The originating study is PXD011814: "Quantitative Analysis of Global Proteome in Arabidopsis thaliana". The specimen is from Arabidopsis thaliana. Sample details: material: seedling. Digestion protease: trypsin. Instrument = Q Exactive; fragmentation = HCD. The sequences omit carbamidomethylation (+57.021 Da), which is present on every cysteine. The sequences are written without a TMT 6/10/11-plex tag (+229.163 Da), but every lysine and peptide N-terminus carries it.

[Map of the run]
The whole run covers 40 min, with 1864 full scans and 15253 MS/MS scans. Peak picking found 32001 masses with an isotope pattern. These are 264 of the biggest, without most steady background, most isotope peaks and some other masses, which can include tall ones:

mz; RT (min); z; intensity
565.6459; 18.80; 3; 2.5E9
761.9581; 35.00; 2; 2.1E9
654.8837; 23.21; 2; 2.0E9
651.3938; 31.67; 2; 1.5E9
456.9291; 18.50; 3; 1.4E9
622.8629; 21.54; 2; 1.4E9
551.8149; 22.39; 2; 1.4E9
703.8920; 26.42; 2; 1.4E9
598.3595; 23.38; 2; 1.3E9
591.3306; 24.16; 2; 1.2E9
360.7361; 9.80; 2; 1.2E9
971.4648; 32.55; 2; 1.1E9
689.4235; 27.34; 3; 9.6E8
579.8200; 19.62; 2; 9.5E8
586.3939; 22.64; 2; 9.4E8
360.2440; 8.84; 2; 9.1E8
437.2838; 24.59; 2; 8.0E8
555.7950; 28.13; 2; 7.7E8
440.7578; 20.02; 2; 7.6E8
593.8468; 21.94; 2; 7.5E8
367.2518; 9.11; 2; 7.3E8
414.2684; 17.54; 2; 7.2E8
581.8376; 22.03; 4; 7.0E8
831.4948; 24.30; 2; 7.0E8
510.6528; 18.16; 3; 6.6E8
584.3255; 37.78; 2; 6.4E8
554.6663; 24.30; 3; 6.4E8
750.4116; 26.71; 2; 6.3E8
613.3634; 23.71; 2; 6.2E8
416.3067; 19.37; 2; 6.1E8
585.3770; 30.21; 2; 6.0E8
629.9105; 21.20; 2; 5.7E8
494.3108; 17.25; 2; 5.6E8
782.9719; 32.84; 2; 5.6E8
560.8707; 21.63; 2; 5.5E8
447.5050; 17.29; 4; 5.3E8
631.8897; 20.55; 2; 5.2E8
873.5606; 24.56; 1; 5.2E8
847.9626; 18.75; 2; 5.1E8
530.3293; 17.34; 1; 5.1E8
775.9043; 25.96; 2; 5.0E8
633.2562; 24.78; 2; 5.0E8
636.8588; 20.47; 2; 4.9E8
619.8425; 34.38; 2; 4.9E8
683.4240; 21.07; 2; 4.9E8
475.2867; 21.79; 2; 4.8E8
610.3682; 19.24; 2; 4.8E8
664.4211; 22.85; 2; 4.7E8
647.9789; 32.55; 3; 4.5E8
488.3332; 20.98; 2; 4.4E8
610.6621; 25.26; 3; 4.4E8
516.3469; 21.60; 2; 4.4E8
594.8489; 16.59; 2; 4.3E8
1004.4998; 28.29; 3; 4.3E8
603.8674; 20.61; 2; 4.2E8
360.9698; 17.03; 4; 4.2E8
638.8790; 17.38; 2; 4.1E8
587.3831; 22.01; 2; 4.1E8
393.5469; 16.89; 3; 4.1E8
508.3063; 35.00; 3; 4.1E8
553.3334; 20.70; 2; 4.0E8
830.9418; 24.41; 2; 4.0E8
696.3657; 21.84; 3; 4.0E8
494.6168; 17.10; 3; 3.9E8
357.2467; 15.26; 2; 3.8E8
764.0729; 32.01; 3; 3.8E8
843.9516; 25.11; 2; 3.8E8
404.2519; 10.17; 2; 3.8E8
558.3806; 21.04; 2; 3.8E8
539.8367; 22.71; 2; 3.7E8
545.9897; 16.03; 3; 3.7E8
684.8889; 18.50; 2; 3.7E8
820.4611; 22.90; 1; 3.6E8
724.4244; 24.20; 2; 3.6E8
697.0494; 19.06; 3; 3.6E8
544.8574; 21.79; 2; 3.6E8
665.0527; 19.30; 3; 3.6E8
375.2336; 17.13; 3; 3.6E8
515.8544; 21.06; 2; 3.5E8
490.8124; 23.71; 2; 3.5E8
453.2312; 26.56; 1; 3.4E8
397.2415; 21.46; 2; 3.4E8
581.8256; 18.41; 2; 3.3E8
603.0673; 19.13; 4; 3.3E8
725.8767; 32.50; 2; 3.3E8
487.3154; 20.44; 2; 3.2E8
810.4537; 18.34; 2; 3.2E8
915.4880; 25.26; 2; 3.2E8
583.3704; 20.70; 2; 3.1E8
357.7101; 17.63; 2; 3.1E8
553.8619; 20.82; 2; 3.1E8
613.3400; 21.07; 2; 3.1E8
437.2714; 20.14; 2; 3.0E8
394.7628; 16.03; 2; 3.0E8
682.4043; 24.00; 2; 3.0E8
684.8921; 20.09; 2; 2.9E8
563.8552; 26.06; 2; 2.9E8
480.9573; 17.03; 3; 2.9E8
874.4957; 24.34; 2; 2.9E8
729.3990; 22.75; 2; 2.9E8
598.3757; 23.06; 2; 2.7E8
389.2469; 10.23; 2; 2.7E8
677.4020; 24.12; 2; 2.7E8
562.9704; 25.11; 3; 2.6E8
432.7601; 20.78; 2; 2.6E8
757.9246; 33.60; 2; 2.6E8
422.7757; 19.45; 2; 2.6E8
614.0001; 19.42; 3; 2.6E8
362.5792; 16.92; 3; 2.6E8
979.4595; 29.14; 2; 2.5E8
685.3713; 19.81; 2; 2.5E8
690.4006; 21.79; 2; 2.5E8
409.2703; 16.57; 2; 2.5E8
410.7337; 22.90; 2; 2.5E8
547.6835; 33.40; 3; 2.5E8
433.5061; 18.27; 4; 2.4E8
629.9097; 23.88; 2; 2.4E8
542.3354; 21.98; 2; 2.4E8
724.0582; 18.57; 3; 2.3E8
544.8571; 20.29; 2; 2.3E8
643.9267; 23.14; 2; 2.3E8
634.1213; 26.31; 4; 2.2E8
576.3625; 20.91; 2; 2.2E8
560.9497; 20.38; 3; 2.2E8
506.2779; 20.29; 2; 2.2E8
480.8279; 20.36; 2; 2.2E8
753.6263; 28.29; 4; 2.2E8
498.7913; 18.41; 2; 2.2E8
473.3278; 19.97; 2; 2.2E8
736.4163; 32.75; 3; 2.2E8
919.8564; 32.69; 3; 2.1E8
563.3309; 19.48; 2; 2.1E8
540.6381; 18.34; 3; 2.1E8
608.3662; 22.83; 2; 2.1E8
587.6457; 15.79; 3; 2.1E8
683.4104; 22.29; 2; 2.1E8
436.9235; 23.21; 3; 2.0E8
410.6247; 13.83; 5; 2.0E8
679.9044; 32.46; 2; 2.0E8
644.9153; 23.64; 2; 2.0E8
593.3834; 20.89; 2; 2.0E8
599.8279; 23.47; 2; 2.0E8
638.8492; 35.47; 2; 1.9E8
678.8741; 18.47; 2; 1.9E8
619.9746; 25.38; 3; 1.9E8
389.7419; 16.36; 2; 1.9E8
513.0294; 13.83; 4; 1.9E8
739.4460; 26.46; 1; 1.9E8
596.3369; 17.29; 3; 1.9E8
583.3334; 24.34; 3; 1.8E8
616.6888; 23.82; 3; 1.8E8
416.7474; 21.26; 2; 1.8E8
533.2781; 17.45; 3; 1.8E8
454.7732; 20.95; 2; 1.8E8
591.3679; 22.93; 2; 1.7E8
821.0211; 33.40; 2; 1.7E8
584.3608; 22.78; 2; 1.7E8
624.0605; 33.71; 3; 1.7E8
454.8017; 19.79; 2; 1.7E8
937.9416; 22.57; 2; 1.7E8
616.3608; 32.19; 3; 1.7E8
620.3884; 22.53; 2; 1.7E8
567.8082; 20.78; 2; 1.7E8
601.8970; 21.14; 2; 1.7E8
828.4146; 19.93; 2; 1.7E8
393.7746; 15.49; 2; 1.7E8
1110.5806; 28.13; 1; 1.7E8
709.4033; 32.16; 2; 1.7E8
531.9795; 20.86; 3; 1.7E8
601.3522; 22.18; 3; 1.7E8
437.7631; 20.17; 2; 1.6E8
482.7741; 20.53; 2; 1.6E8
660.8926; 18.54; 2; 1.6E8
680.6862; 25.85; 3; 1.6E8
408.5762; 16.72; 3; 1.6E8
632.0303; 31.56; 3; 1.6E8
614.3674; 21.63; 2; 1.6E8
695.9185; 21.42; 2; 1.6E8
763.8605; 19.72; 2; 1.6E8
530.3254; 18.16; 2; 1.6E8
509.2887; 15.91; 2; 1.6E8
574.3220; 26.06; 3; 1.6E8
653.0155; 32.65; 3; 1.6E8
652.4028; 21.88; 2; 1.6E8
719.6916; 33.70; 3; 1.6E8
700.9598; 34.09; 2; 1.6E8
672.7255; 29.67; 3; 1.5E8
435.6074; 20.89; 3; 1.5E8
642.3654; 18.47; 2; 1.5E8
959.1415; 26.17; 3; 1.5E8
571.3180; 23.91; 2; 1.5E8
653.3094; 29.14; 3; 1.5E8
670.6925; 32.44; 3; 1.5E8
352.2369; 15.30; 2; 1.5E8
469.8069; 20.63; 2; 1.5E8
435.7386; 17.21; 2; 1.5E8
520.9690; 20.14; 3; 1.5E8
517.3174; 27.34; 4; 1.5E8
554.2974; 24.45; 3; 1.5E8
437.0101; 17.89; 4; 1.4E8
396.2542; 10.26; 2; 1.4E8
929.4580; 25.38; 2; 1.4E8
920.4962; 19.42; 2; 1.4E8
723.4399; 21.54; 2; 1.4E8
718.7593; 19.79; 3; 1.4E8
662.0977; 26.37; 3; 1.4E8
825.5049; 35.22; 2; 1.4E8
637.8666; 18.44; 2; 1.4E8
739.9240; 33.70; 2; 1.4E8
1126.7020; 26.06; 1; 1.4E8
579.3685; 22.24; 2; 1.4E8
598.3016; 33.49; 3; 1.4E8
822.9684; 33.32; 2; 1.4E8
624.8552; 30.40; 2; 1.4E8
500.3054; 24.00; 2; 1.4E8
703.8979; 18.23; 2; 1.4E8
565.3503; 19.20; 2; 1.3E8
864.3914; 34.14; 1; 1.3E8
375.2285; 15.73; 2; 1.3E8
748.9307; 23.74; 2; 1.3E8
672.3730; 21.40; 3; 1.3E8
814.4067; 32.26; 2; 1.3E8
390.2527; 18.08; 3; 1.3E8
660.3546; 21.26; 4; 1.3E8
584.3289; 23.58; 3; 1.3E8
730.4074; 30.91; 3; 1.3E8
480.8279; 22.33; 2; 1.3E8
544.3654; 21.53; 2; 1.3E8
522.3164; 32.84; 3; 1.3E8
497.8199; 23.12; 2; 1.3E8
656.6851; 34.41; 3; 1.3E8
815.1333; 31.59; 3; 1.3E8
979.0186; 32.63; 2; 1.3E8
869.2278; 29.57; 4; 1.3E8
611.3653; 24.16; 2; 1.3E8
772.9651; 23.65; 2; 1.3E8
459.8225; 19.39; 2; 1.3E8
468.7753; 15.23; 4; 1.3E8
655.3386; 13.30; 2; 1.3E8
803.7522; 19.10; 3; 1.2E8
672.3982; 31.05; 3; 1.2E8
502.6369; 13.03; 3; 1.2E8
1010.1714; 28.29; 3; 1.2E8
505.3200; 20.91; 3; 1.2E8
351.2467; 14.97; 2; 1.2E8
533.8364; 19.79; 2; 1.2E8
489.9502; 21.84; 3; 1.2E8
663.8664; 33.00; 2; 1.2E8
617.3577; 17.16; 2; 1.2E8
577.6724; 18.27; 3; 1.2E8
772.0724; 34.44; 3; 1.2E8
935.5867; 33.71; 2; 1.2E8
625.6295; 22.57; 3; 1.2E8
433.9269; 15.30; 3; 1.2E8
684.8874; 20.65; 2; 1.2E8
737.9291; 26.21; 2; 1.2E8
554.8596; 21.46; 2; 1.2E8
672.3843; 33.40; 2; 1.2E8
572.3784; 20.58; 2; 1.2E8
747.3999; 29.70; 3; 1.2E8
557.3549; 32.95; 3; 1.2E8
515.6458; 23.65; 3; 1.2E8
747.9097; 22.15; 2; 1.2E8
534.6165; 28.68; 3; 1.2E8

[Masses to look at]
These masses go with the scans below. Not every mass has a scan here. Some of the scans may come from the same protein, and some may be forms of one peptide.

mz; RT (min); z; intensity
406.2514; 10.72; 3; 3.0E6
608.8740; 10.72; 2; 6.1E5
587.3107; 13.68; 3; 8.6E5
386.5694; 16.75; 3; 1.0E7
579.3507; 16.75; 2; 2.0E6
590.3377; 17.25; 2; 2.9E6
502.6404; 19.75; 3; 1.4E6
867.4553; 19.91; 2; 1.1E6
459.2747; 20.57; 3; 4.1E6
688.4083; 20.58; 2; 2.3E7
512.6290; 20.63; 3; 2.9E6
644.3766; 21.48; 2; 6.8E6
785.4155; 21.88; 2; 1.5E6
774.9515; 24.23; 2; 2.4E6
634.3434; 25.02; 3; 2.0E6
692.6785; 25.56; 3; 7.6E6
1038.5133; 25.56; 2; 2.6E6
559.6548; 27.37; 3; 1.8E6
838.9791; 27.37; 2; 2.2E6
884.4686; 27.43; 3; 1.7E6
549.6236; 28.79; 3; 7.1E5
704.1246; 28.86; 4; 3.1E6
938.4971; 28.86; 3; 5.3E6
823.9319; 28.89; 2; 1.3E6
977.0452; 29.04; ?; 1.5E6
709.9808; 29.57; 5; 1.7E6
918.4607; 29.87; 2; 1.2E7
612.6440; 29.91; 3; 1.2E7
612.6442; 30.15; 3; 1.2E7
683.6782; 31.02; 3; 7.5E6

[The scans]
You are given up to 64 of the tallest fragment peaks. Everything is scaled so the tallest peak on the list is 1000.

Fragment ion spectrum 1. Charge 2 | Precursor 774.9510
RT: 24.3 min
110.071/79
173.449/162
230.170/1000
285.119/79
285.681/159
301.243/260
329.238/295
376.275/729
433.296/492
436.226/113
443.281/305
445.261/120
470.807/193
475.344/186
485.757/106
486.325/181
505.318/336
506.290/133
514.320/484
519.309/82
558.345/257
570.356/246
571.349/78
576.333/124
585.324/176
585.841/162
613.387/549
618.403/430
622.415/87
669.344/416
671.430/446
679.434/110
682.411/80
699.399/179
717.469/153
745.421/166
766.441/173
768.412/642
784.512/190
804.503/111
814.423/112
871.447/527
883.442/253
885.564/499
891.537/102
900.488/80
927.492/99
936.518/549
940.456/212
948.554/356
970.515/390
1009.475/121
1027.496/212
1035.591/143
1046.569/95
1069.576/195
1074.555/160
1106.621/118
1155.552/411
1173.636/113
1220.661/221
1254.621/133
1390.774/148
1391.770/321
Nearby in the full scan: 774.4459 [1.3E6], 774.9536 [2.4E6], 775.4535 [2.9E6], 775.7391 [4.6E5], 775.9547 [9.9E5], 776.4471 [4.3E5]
Assignment: VNAVCPGFVK
Estimated probability: 0.98
Protein: (+)-neomenthol dehydrogenase (SDR1, Q9M2E2)
Peaks accounted for: whole tag 230.170; a1 301.243; b1 329.238; y1 376.275; b2 443.281; y2 475.344; a3 486.325; b3 514.320; b4 613.387; y3 622.415; y4 679.434; precursor-17(2+) 766.441; b7 927.492; y6 936.518; y7 1035.591; a8 1046.569; b8 1074.555; y8 1106.621; b9 1173.636; y9 1220.661

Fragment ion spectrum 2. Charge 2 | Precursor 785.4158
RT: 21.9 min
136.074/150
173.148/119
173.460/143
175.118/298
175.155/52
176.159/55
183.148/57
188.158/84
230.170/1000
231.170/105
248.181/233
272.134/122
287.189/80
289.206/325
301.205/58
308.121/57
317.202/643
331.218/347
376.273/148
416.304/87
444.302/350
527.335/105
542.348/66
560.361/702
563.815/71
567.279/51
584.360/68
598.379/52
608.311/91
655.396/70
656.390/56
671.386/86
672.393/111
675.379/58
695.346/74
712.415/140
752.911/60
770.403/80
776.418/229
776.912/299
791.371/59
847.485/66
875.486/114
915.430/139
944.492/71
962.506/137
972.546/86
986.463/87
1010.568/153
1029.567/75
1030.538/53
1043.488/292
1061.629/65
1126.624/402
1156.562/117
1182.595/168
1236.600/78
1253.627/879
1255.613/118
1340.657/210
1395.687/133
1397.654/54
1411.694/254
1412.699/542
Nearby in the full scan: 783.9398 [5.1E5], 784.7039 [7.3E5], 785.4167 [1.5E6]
Assignment: SPLGAGYSYGVNR
Estimated probability: 0.99
Protein: RRM domain-containing protein (C24_LOCUS11950, A0A5S9XA36)
Peaks accounted for: immonium Y 136.074; y1 175.118; whole tag 230.170; y2-17 272.134; a1 289.206; int(GYS) 308.121; b1 317.202; b3 527.335; b4 584.360; y5 608.311; b5 655.396; y6 695.346; b6 712.415; precursor-18(2+) 776.418; a7 847.485; b7 875.486; y8 915.430; b8-18 944.492; b8 962.506; y9 986.463; y10 1043.488; y11 1156.562; b10 1182.595; y12-17 1236.600; y12 1253.627; b12 1395.687

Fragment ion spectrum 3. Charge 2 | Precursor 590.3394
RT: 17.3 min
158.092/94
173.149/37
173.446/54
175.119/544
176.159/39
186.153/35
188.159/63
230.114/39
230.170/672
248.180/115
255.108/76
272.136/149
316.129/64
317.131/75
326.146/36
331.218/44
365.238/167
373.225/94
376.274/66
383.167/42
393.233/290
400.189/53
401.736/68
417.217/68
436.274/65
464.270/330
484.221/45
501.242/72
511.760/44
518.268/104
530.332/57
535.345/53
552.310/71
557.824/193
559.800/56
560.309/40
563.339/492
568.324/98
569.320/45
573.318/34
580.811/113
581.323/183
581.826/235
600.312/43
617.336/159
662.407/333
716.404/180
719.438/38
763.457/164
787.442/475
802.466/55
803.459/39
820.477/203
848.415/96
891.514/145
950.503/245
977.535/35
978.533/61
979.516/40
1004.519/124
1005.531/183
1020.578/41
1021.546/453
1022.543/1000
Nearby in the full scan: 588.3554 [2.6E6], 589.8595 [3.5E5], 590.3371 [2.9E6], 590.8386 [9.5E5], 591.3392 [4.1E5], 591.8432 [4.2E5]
Assignment: YAVVTGANR
Estimated probability: 0.99
Protein: (+)-neomenthol dehydrogenase (SDR1, Q9M2E2)
Peaks accounted for: y1-17 158.092; y1 175.119; int(TGA) 230.114; whole tag 230.170; y2-17 272.136; a1 365.238; b1 393.233; y4-17 400.189; y4 417.217; a2 436.274; b2 464.270; y5-17 501.242; y5 518.268; a3 535.345; b3 563.339; precursor-17(2+) 581.826; y6-17 600.312; y6 617.336; b4 662.407; y7 716.404; b5 763.457; y8 787.442; b6-18 802.466; b6 820.477; b7 891.514

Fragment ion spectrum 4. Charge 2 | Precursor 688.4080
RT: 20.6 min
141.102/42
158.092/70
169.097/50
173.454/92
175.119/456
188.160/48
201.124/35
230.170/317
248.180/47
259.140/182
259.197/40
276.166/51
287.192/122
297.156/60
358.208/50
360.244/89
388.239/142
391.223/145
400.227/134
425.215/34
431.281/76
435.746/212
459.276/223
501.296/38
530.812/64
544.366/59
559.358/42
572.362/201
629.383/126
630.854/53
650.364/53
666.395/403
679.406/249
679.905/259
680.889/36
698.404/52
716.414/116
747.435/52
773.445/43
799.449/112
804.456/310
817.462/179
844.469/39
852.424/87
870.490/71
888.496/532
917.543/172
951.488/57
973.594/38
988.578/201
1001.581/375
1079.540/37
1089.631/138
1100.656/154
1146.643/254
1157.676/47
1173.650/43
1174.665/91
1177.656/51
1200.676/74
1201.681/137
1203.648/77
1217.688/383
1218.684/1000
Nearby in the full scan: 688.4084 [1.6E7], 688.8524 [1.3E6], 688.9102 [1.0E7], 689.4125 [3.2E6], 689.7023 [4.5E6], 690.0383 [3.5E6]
Assignment: GTALGSTALVTR
Estimated probability: 0.99
Protein: hypothetical protein (AT9943_LOCUS10765, A0A7G2EHR6)
Peaks accounted for: y1-17 158.092; y1 175.119; int(VT) 201.124; whole tag 230.170; y2-17 259.140; a1 259.197; y2 276.166; b1 287.192; y3-17 358.208; a2 360.244; b2 388.239; a3 431.281; b3 459.276; a4 544.366; y5 559.358; b4 572.362; b5 629.383; precursor-18(2+) 679.406; precursor-18(2+) 13C 679.905; b6-18 698.404; b6 716.414; y7 747.435; b7-18 799.449; y8 804.456; b7 817.462; b8-18 870.490; b8 888.496; y9 917.543; a9 973.594; y10 988.578; b9 1001.581; y11 1089.631; b10 1100.656

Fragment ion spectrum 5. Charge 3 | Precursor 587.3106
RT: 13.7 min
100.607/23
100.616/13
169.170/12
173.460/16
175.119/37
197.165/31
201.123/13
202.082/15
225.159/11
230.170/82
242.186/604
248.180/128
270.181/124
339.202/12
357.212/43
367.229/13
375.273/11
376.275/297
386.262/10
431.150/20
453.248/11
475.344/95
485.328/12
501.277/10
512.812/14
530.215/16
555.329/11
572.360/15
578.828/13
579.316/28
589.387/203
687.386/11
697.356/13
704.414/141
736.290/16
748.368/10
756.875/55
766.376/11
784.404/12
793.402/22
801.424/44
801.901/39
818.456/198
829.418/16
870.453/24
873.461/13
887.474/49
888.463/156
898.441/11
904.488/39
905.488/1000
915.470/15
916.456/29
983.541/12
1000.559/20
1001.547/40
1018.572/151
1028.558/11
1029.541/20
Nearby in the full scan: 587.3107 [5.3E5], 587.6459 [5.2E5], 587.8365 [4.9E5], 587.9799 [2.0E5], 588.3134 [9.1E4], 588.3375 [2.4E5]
Assignment: unknown

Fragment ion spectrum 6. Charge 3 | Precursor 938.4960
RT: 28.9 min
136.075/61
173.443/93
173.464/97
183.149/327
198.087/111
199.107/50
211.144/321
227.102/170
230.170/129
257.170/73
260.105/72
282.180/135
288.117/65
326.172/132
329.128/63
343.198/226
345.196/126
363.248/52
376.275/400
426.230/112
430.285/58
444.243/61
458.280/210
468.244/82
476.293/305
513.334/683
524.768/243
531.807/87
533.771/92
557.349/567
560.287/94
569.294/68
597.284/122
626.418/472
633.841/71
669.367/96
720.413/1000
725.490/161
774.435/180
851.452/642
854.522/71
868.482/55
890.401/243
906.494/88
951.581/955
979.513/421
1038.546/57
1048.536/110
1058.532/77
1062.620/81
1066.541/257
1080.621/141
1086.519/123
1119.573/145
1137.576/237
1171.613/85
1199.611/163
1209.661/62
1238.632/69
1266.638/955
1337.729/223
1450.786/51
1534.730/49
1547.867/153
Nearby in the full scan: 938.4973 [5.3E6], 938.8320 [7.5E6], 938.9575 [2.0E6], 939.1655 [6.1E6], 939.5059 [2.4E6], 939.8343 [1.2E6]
Assignment: DIVYMQSAEPLAGEEPEVLHK
Estimated probability: 0.99
Protein: Probable glutamyl endopeptidase, chloroplastic (GEP, Q8VZF3)
Peaks accounted for: immonium Y 136.075; int(PL-28) 183.149; int(EP-28) 199.107; int(PL) 211.144; int(EP) 227.102; whole tag 230.170; y2(2+) 257.170; int(MQ) 260.105; int(PLA) 282.180; int(SAE) 288.117; int(PEV) 326.172; b1 345.196; y4(2+) 363.248; y1 376.275; a2 430.285; b2 458.280; int(PLAGE) 468.244; y6(2+) 476.293; y2 513.334; y7-18(2+) 531.807; b3 557.349; int(PLAGEE) 597.284; y3 626.418; y9(2+) 633.841; y10(2+) 669.367; b4 720.413; y4 725.490; y12(2+) 774.435; b5 851.452; y5 854.522; y6 951.581; b6 979.513; y17-18(2+) 1038.546; b7-18 1048.536; y7-18 1062.620; b7 1066.541; y7 1080.621; b8-18 1119.573; b8 1137.576; y8 1209.661; a9 1238.632; b9 1266.638; y10 1337.729; y12 1547.867

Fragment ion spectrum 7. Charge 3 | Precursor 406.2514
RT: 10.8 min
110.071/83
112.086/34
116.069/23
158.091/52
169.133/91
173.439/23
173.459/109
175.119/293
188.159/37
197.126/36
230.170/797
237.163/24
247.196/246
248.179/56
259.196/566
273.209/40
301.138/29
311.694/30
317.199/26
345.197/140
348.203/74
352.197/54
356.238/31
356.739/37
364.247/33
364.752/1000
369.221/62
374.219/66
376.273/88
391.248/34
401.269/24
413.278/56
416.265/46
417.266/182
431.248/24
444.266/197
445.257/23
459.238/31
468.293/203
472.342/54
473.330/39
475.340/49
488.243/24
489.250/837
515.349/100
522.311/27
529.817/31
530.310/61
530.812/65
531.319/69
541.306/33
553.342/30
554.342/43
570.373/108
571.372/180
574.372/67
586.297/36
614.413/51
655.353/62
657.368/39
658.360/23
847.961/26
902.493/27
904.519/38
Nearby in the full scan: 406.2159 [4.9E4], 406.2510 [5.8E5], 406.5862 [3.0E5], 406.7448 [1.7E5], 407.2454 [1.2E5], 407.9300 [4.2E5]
Assignment: SGDPVKR
Estimated probability: 0.90
Protein: Pyridoxal 5'-phosphate synthase subunit PDX1.1 (PDX11, O80448)
Peaks accounted for: immonium R-17 112.086; y1-17 158.091; y1 175.119; whole tag 230.170; b1 317.199; y4-17(2+) 356.238; y4(2+) 364.752; b2 374.219; b3 489.250; y2-17 515.349; b4 586.297; y3-17 614.413

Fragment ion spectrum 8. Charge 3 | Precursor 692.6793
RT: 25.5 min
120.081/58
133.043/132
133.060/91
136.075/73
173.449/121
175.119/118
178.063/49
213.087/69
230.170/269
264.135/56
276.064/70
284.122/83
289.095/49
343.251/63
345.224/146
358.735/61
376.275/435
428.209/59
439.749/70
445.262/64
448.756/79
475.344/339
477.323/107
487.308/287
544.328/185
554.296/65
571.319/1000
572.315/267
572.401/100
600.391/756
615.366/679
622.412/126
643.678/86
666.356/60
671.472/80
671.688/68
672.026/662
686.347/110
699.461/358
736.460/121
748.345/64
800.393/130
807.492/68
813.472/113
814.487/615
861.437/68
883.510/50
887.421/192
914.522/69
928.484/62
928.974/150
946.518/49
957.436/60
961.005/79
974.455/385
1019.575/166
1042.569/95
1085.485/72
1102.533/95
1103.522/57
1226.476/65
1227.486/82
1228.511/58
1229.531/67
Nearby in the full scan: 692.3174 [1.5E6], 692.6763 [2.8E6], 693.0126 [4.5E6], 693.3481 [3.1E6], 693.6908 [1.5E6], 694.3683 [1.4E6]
Assignment: IGSLVDCQSSNDPEGLR
Estimated probability: 0.99
Protein: hypothetical protein (AT9943_LOCUS103, A0A7G2DQM9)
Peaks accounted for: immonium C(cam) 133.043; y1 175.119; int(DP) 213.087; whole tag 230.170; int(DC) 276.064; int(PEG) 284.122; int(CQ) 289.095; b1 343.251; y3 345.224; b3 487.308; y5-17 554.296; y5 571.319; a4 572.401; b4 600.391; y6 686.347; b5 699.461; y7 800.393; b6 814.487; y8 887.421; y9-17 957.436; y9 974.455; y10-17 1085.485

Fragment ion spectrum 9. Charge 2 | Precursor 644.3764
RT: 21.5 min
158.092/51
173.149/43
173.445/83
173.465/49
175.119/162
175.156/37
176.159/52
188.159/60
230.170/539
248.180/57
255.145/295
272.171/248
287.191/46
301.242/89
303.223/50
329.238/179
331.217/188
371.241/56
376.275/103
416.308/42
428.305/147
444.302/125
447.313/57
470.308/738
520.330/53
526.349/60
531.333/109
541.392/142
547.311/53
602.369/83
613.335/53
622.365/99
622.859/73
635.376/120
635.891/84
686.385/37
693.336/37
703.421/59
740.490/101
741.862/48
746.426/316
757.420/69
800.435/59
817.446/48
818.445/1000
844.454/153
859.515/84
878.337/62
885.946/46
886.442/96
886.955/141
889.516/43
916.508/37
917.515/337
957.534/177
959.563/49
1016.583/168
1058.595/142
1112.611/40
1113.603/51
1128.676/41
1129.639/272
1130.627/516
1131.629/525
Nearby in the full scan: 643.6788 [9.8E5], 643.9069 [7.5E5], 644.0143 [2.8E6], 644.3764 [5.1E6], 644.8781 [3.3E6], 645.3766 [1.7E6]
Assignment: TLSATDVVPR
Estimated probability: 0.99
Protein: Expansin-B3 (EXPB3, Q9M0I2)
Peaks accounted for: y1-17 158.092; y1 175.119; whole tag 230.170; y2-17 255.145; y2 272.171; a1 303.223; b1 331.217; y3 371.241; a2 416.308; b2 444.302; y4 470.308; b3 531.333; b4 602.369; precursor-18(2+) 635.376; y6 686.385; b5 703.421; y7 757.420; b6-18 800.435; b6 818.445; y8 844.454; a7 889.516; b7 917.515; y9 957.534; b8 1016.583

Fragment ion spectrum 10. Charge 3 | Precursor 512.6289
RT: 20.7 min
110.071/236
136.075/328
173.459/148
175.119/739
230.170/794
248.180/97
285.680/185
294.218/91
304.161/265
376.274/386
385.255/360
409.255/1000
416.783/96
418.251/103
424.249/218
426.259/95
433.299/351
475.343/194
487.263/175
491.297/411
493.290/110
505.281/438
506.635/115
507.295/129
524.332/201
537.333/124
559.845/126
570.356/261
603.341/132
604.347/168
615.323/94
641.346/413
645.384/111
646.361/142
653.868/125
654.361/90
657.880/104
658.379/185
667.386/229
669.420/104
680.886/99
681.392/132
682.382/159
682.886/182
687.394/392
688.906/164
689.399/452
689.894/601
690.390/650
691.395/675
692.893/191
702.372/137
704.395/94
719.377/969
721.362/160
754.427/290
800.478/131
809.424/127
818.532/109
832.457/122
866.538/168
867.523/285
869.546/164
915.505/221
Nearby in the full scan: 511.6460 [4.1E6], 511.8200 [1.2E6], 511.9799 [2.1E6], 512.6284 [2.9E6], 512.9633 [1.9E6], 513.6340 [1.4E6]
Assignment: TSSVDLYRPLR
Estimated probability: 0.95
Protein: Vacuolar-sorting protein BRO1 (BRO1, F4HXZ1)
Peaks accounted for: immonium Y 136.075; y1 175.119; whole tag 230.170; y3 385.255; y6(2+) 409.255; b2 418.251; b3 505.281; y8-18(2+) 507.295; y4-17 524.332; y10(2+) 603.341; b4 604.347; b10(2+) 681.392; y5-17 687.394; b5 719.377; y6-17 800.478; b6 832.457; y7-17 915.505

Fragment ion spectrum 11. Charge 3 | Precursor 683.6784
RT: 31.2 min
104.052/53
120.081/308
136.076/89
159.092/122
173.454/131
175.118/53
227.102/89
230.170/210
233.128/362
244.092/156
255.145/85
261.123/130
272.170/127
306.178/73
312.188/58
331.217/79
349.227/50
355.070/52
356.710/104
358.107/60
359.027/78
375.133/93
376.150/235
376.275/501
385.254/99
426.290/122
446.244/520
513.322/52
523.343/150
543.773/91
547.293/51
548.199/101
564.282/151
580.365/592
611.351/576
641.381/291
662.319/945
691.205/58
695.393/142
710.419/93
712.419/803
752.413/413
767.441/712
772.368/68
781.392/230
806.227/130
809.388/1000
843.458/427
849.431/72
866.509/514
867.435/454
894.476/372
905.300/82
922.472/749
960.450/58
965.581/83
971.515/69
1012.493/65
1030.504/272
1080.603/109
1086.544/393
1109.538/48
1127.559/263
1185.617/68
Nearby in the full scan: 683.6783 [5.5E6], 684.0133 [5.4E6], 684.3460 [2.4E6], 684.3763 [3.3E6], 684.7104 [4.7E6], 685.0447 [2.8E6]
Assignment: unidentified

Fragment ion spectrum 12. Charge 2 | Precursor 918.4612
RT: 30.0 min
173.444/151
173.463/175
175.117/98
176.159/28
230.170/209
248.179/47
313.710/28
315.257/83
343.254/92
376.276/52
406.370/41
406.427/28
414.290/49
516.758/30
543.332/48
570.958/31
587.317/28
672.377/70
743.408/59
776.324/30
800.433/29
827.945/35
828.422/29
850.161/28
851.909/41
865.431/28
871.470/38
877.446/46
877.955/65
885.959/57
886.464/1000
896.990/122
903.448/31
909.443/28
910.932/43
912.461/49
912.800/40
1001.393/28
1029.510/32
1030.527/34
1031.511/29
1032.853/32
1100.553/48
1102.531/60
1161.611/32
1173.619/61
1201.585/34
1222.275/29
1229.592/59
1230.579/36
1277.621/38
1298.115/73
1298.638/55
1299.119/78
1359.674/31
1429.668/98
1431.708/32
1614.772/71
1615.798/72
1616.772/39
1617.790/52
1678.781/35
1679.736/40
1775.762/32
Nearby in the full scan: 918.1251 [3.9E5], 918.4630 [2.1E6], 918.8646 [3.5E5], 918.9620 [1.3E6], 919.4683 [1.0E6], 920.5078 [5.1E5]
Assignment: IAEEAGACAVM(ox)ALER
Estimated probability: 0.99
Protein: Pyridoxal 5'-phosphate synthase subunit PDX1.1 (PDX11, O80448) (or a close relative)
Peaks accounted for: y1 175.117; whole tag 230.170; a1 315.257; b1 343.254; b2 414.290; b3 543.332; b4 672.377; b5 743.408; b6 800.433; b7 871.470; precursor-64(2+) 886.464; precursor-18(2+) 909.443; y10-64 1029.510; b8 1031.511; y11-64 1100.553; b9 1102.531; b10 1201.585; y12-64 1229.592; y14-64 1429.668

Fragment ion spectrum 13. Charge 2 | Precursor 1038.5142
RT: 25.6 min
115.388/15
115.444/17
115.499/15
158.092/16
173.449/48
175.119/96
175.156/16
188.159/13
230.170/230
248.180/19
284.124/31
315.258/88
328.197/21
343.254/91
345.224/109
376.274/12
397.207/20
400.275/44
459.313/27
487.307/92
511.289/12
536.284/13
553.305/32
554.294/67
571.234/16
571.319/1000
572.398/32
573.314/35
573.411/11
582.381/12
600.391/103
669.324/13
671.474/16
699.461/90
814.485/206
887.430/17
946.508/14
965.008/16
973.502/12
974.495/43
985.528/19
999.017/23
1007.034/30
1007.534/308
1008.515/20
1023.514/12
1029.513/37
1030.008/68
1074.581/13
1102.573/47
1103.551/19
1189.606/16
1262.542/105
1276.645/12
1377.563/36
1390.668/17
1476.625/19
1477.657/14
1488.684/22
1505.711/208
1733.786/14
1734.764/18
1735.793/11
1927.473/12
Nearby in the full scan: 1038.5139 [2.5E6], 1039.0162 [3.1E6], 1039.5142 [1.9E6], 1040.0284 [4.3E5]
Same neutral mass as scan 8, at another charge and at about the same time. Recurring here: that scan's b1, b3, b4, b5, b6, y1, y3 and y5.
Assignment: IGSLVDCQSSNDPEGLR
Estimated probability: 0.99
Protein: hypothetical protein (AT9943_LOCUS103, A0A7G2DQM9)
Peaks accounted for: y1-17 158.092; y1 175.119; whole tag 230.170; int(PEG) 284.124; a1 315.258; y3-17 328.197; b1 343.254; y3 345.224; int(PEGL) 397.207; b2 400.275; a3 459.313; b3 487.307; y5-18 553.305; y5-17 554.294; y5 571.319; a4 572.398; b4-18 582.381; b4 600.391; y6-17 669.324; b5 699.461; b6 814.485; precursor-18(2+) 1029.513; precursor-17(2+) 1030.008; a8 1074.581; b8 1102.573; b9 1189.606; y11 1262.542; b10 1276.645; y12 1377.563; y13 1476.625; b12-17 1488.684; b12 1505.711; y16 1733.786

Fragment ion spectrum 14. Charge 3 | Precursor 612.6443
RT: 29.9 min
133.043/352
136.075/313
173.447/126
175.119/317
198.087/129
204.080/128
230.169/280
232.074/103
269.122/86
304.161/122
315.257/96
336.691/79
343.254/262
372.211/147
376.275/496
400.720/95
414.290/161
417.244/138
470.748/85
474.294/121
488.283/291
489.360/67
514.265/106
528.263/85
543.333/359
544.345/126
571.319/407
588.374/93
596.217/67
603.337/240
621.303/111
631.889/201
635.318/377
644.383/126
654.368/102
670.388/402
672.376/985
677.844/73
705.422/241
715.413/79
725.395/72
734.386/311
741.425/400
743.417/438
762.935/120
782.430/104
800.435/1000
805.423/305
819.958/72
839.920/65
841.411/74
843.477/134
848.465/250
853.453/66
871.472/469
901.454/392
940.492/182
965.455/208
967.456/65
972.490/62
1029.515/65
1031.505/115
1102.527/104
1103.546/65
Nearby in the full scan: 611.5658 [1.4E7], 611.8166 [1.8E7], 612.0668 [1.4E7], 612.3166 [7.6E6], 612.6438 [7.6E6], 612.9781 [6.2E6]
Same neutral mass as scan 12, in a different charge state and at about the same time. The peaks in common include scan 12's b2, b3, b4, b5, b6, b7, b8 and y1.
Assignment: IAEEAGACAVM(ox)ALER
Estimated probability: 0.99
Protein: Pyridoxal 5'-phosphate synthase subunit PDX1.1 (PDX11, O80448) (or a close relative)
Peaks accounted for: immonium C(cam) 133.043; y1 175.119; int(AC-28) 204.080; whole tag 230.169; int(AC) 232.074; y2 304.161; a1 315.257; b1 343.254; b2 414.290; y3 417.244; y4 488.283; b3 543.333; y5-64 571.319; y5 635.318; a4 644.383; b4-18 654.368; y6-64 670.388; b4 672.376; y6 734.386; y7-64 741.425; b5 743.417; b6-18 782.430; b6 800.435; y7 805.423; a7 843.477; b7-18 853.453; b7 871.472; y8-64 901.454; y8 965.455; y9-64 972.490; y10-64 1029.515; b8 1031.505

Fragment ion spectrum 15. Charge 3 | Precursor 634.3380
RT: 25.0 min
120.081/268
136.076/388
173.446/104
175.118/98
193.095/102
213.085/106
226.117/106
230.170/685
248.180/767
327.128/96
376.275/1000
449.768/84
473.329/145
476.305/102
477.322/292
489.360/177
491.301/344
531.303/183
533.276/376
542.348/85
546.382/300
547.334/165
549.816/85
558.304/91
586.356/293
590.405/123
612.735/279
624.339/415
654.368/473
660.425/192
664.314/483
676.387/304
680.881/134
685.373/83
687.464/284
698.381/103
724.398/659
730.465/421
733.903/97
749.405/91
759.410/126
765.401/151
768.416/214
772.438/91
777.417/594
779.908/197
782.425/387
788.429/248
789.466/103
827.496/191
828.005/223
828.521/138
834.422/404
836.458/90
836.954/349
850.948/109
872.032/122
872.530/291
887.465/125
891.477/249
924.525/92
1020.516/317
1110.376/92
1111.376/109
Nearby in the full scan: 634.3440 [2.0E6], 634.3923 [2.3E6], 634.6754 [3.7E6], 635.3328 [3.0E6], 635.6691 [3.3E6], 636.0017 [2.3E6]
Assignment: VFAETNEVQYDK
Estimated probability: 0.99
Protein: SAM-dependent MTase RsmB/NOP-type domain-containing protein (Q9LK54)
Peaks accounted for: immonium F 120.081; immonium Y 136.076; whole tag 230.170; y1 376.275; b2 476.305; y2 491.301; b3 547.334; y3 654.368; b4 676.387; b5-18 759.410; y4-17 765.401; y4 782.425; b6 891.477; b7 1020.516

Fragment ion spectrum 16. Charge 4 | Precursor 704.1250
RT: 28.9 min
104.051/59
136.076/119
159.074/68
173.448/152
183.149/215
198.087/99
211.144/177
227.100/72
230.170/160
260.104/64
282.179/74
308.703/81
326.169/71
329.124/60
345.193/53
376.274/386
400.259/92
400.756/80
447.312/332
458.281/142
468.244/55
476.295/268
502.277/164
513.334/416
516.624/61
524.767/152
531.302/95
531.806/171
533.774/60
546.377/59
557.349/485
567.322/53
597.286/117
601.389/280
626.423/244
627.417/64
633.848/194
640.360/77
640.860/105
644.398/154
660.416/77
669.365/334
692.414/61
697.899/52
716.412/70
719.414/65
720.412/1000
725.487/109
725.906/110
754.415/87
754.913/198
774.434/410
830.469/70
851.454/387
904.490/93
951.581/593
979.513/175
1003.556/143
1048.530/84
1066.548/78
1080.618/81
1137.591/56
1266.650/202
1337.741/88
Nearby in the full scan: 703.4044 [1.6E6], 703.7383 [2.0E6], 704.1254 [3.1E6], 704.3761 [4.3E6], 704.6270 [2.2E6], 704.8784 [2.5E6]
Same neutral mass as scan 6, in a different charge state and at about the same time. The peaks in common include that scan's y3, y4, y6, y6(2+), y7, y9(2+), y10(2+) and y12(2+).
Assignment: DIVYMQSAEPLAGEEPEVLHK
Estimated probability: 0.99
Protein: Probable glutamyl endopeptidase, chloroplastic (GEP, Q8VZF3)
Peaks accounted for: immonium M 104.051; immonium Y 136.076; int(PL-28) 183.149; int(PL) 211.144; int(EP) 227.100; whole tag 230.170; int(MQ) 260.104; int(PLA) 282.179; int(PEV) 326.169; b1 345.193; y1 376.274; b2 458.281; int(PLAGE) 468.244; y6(2+) 476.295; y2 513.334; y12(3+) 516.624; y7-18(2+) 531.806; b3 557.349; int(PLAGEE) 597.286; y3 626.423; y9(2+) 633.848; y10(2+) 669.365; a4 692.414; b4 720.412; y4 725.487; y11(2+) 725.906; y12(2+) 774.434; b5 851.454; y6 951.581; b6 979.513; b7-18 1048.530; b7 1066.548; y7 1080.618; b8 1137.591

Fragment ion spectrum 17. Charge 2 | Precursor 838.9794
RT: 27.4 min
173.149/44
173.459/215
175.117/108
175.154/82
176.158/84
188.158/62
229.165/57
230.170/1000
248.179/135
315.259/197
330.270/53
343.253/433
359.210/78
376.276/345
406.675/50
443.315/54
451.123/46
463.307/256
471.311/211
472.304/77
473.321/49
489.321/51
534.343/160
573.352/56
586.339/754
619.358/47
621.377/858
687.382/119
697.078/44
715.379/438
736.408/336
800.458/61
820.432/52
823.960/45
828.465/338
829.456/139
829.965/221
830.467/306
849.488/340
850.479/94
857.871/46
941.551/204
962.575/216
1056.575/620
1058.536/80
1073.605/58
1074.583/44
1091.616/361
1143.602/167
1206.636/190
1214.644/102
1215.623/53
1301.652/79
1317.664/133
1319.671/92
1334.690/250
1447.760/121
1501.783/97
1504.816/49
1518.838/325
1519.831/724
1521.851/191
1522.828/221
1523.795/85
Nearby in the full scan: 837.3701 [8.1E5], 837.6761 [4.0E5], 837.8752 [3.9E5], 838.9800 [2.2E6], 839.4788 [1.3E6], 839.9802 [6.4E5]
Assignment: LQDELLDSASK
Estimated probability: 0.99
Protein: SAM-dependent MTase RsmB/NOP-type domain-containing protein (Q9LK54)
Peaks accounted for: whole tag 230.170; a1 315.259; b1 343.253; y1 376.276; a2 443.315; y2 463.307; b2 471.311; y3 534.343; b3 586.339; y4 621.377; a4 687.382; b4 715.379; y5 736.408; b5 828.465; precursor-18(2+) 829.965; precursor-17(2+) 830.467; y6 849.488; b6 941.551; y7 962.575; b7 1056.575; y8-18 1073.605; y8-17 1074.583; y8 1091.616; b8 1143.602; y9 1206.636; b9 1214.644; y10-17 1317.664; y10 1334.690

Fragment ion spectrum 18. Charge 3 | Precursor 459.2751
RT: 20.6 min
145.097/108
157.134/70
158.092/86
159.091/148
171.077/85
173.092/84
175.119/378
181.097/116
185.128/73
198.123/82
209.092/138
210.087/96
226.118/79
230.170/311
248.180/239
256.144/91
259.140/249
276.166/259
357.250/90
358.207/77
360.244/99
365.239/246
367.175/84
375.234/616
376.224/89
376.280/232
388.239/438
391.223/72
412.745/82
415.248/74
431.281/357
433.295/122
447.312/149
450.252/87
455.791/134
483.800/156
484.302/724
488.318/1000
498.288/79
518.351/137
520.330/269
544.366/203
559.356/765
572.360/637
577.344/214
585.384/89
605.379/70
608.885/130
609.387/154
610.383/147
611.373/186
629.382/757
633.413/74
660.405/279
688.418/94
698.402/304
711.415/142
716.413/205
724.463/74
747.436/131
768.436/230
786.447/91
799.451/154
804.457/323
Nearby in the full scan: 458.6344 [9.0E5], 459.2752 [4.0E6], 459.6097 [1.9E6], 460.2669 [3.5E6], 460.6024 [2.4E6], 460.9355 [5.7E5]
Same neutral mass as scan 4, at another charge and at about the same time. Recurring here: that scan's b4, b5, b6, y1, y2, y5, y7 and y8.
Assignment: GTALGSTALVTR
Estimated probability: 0.99
Protein: hypothetical protein (AT9943_LOCUS10765, A0A7G2EHR6)
Peaks accounted for: int(TA-28) 145.097; int(AL-28) 157.134; y1-17 158.092; int(TA) 173.092; y1 175.119; int(AL) 185.128; whole tag 230.170; y2-17 259.140; y2 276.166; y3-17 358.207; a2 360.244; y3 375.234; b2 388.239; a3 431.281; y4 488.318; a4 544.366; y5 559.356; b4 572.360; b5-18 611.373; b5 629.382; y6 660.405; a6 688.418; b6-18 698.402; b6 716.413; y7 747.436; y8-18 786.447; b7-18 799.451; y8 804.457

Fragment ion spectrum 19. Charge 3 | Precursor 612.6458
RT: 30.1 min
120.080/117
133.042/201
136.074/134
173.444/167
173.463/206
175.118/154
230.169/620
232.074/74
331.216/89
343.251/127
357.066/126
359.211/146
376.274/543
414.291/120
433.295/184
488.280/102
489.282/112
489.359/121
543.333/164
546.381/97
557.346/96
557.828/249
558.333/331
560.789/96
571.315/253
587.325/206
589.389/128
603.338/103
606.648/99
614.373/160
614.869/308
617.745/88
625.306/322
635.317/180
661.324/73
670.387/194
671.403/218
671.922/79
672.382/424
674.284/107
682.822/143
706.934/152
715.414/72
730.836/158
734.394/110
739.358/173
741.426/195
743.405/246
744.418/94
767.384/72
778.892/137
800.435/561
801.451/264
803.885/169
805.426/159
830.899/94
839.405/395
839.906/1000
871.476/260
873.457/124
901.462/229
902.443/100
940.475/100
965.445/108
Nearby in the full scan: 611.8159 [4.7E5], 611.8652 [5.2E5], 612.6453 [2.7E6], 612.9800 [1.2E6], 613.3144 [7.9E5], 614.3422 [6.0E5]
Same precursor as scan 14 and at about the same time. Shared peaks include scan 14's b6, b7, y1, y4, y5, y6, y7 and y8.
Assignment: IAEEAGACAVM(ox)ALER
Estimated probability: 0.99
Protein: Pyridoxal 5'-phosphate synthase subunit PDX1.1 (PDX11, O80448) (or a close relative)
Peaks accounted for: immonium C(cam) 133.042; y1 175.118; whole tag 230.169; b1 343.251; b2 414.291; y4 488.280; b3 543.333; y5-64 571.315; precursor-18(3+) 606.648; y5 635.317; y6-64 670.387; b4 672.382; a5 715.414; y6 734.394; y7-64 741.426; b5 743.405; b6 800.435; y7 805.426; b7 871.476; y8 965.445

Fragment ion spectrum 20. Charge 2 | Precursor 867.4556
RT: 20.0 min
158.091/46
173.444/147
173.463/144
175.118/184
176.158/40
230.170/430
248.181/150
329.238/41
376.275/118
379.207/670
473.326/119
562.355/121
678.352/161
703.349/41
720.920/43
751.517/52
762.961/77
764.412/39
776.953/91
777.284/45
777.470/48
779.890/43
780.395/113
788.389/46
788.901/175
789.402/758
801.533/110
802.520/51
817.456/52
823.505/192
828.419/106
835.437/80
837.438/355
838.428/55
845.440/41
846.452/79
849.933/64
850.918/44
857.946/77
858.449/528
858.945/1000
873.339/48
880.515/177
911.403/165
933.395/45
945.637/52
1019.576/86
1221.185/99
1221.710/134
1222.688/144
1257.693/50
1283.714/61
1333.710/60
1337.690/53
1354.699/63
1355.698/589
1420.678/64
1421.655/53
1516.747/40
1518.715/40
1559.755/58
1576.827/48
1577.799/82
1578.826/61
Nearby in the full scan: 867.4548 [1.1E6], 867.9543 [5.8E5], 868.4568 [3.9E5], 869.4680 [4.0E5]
Assignment: no peptide assigned

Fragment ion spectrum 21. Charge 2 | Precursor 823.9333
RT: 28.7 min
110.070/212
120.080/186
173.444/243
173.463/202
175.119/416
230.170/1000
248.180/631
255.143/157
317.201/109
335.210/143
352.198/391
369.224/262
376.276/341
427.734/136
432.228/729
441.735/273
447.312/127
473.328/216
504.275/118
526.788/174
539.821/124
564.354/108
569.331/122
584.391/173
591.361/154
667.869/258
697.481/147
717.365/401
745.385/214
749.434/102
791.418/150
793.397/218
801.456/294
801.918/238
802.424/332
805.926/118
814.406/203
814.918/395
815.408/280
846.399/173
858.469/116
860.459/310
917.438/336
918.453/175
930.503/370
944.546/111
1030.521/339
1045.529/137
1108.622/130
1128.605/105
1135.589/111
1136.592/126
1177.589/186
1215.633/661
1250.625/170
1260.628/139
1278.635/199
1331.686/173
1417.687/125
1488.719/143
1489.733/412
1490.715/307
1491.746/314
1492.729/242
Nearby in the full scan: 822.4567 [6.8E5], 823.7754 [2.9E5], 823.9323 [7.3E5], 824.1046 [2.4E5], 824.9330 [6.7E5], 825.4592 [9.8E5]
Assignment: SN(deam)GIDEALFTPPR
Estimated probability: 0.99
Protein: 12-oxophytodienoate reductase 1 (OPR1, Q8LAH7)
Peaks accounted for: immonium F 120.080; y1 175.119; whole tag 230.170; y2-17 255.143; b1 317.201; y3-17 352.198; y3 369.224; b2 432.228; b5 717.365; y7 801.456; precursor-18(2+) 814.918; b6 846.399; b7 917.438; y8 930.503; b8 1030.521; y9 1045.529; b9 1177.589; y11 1215.633; b10-18 1260.628; b10 1278.635

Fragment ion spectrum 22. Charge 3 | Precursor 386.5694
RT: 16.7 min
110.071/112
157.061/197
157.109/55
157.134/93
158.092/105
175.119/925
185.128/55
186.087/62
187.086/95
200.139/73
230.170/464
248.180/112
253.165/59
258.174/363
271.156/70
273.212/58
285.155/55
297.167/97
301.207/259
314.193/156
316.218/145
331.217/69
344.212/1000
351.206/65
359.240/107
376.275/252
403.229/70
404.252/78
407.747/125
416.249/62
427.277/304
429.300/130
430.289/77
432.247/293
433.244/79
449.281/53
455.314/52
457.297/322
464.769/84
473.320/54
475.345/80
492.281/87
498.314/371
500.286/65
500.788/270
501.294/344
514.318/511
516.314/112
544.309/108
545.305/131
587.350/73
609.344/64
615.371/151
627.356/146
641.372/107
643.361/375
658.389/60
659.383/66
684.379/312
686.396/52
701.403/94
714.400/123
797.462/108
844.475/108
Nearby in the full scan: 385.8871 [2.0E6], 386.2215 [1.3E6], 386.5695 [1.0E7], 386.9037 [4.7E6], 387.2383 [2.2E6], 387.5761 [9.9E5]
Assignment: NLGEALRR
Estimated probability: 0.99
Protein: Pyridoxal 5'-phosphate synthase subunit PDX1.1 (PDX11, O80448) (or a close relative)
Peaks accounted for: y1-18 157.109; int(AL-28) 157.134; y1-17 158.092; y1 175.119; int(AL) 185.128; whole tag 230.170; y4(2+) 258.174; y2-17 314.193; a1 316.218; y2 331.217; b1 344.212; y6(2+) 351.206; y7(2+) 407.747; y3-17 427.277; a2 429.300; b2 457.297; y4-17 498.314; b3 514.318; y5-17 627.356; b4 643.361; y6-17 684.379; y6 701.403; b5 714.400; y7-17 797.462

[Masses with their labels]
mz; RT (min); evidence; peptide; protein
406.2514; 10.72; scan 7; SGDPVKR; PDX11
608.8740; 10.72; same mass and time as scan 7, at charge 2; SGDPVKR; PDX11
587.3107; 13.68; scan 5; unknown; -
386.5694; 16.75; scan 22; NLGEALRR; PDX11 (or a close relative)
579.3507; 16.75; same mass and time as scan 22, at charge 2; NLGEALRR; PDX11 (or a close relative)
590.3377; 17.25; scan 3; YAVVTGANR; SDR1
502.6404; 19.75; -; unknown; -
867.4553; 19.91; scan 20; unknown; -
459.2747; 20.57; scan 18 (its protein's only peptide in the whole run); GTALGSTALVTR; hypothetical protein (A0A7G2EHR6) (rests on one peptide)
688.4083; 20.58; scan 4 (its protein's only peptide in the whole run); GTALGSTALVTR; hypothetical protein (A0A7G2EHR6) (rests on one peptide)
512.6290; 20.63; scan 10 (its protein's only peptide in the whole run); TSSVDLYRPLR; BRO1 (rests on one peptide)
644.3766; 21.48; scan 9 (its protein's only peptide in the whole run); TLSATDVVPR; EXPB3 (rests on one peptide)
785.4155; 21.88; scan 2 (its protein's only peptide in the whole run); SPLGAGYSYGVNR; RRM domain-containing protein (A0A5S9XA36) (rests on one peptide)
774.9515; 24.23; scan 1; VNAVCPGFVK; SDR1
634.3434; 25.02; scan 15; VFAETNEVQYDK; SAM-dependent MTase RsmB/NOP-type domain-containing protein (Q9LK54)
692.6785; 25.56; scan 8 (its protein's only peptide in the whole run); IGSLVDCQSSNDPEGLR; hypothetical protein (A0A7G2DQM9) (rests on one peptide)
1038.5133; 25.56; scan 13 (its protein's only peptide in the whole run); IGSLVDCQSSNDPEGLR; hypothetical protein (A0A7G2DQM9) (rests on one peptide)
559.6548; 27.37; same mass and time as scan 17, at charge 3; LQDELLDSASK; SAM-dependent MTase RsmB/NOP-type domain-containing protein (Q9LK54)
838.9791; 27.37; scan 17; LQDELLDSASK; SAM-dependent MTase RsmB/NOP-type domain-containing protein (Q9LK54)
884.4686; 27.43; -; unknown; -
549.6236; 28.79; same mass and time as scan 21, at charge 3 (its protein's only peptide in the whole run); SN(deam)GIDEALFTPPR; OPR1 (rests on one peptide)
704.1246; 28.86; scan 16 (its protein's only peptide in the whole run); DIVYMQSAEPLAGEEPEVLHK; GEP (rests on one peptide)
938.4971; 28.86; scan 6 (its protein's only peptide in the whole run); DIVYMQSAEPLAGEEPEVLHK; GEP (rests on one peptide)
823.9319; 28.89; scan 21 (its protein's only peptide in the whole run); SN(deam)GIDEALFTPPR; OPR1 (rests on one peptide)
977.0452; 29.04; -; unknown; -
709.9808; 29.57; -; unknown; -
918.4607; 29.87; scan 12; IAEEAGACAVM(ox)ALER; PDX11 (or a close relative)
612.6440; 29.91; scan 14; IAEEAGACAVM(ox)ALER; PDX11 (or a close relative)
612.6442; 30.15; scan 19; IAEEAGACAVM(ox)ALER; PDX11 (or a close relative)
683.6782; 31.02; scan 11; unknown; -

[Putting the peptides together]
- Scans 1 and 3: 2 peptides of (+)-neomenthol dehydrogenase (SDR1, Q9M2E2). These scans cover residues 8-16 and 243-252 of its 296 residues.
- Scans 7, 12, 14, 19 and 22: 3 peptides of Pyridoxal 5'-phosphate synthase subunit PDX1.1 (PDX11, O80448). These scans cover residues 50-64, 148-155 and 258-264 of its 309 residues. 2 of the peptides could also come from a close relative.
- Scans 15 and 17: 2 peptides of SAM-dependent MTase RsmB/NOP-type domain-containing protein (Q9LK54). These scans cover residues 401-412 and 446-456 of its 531 residues.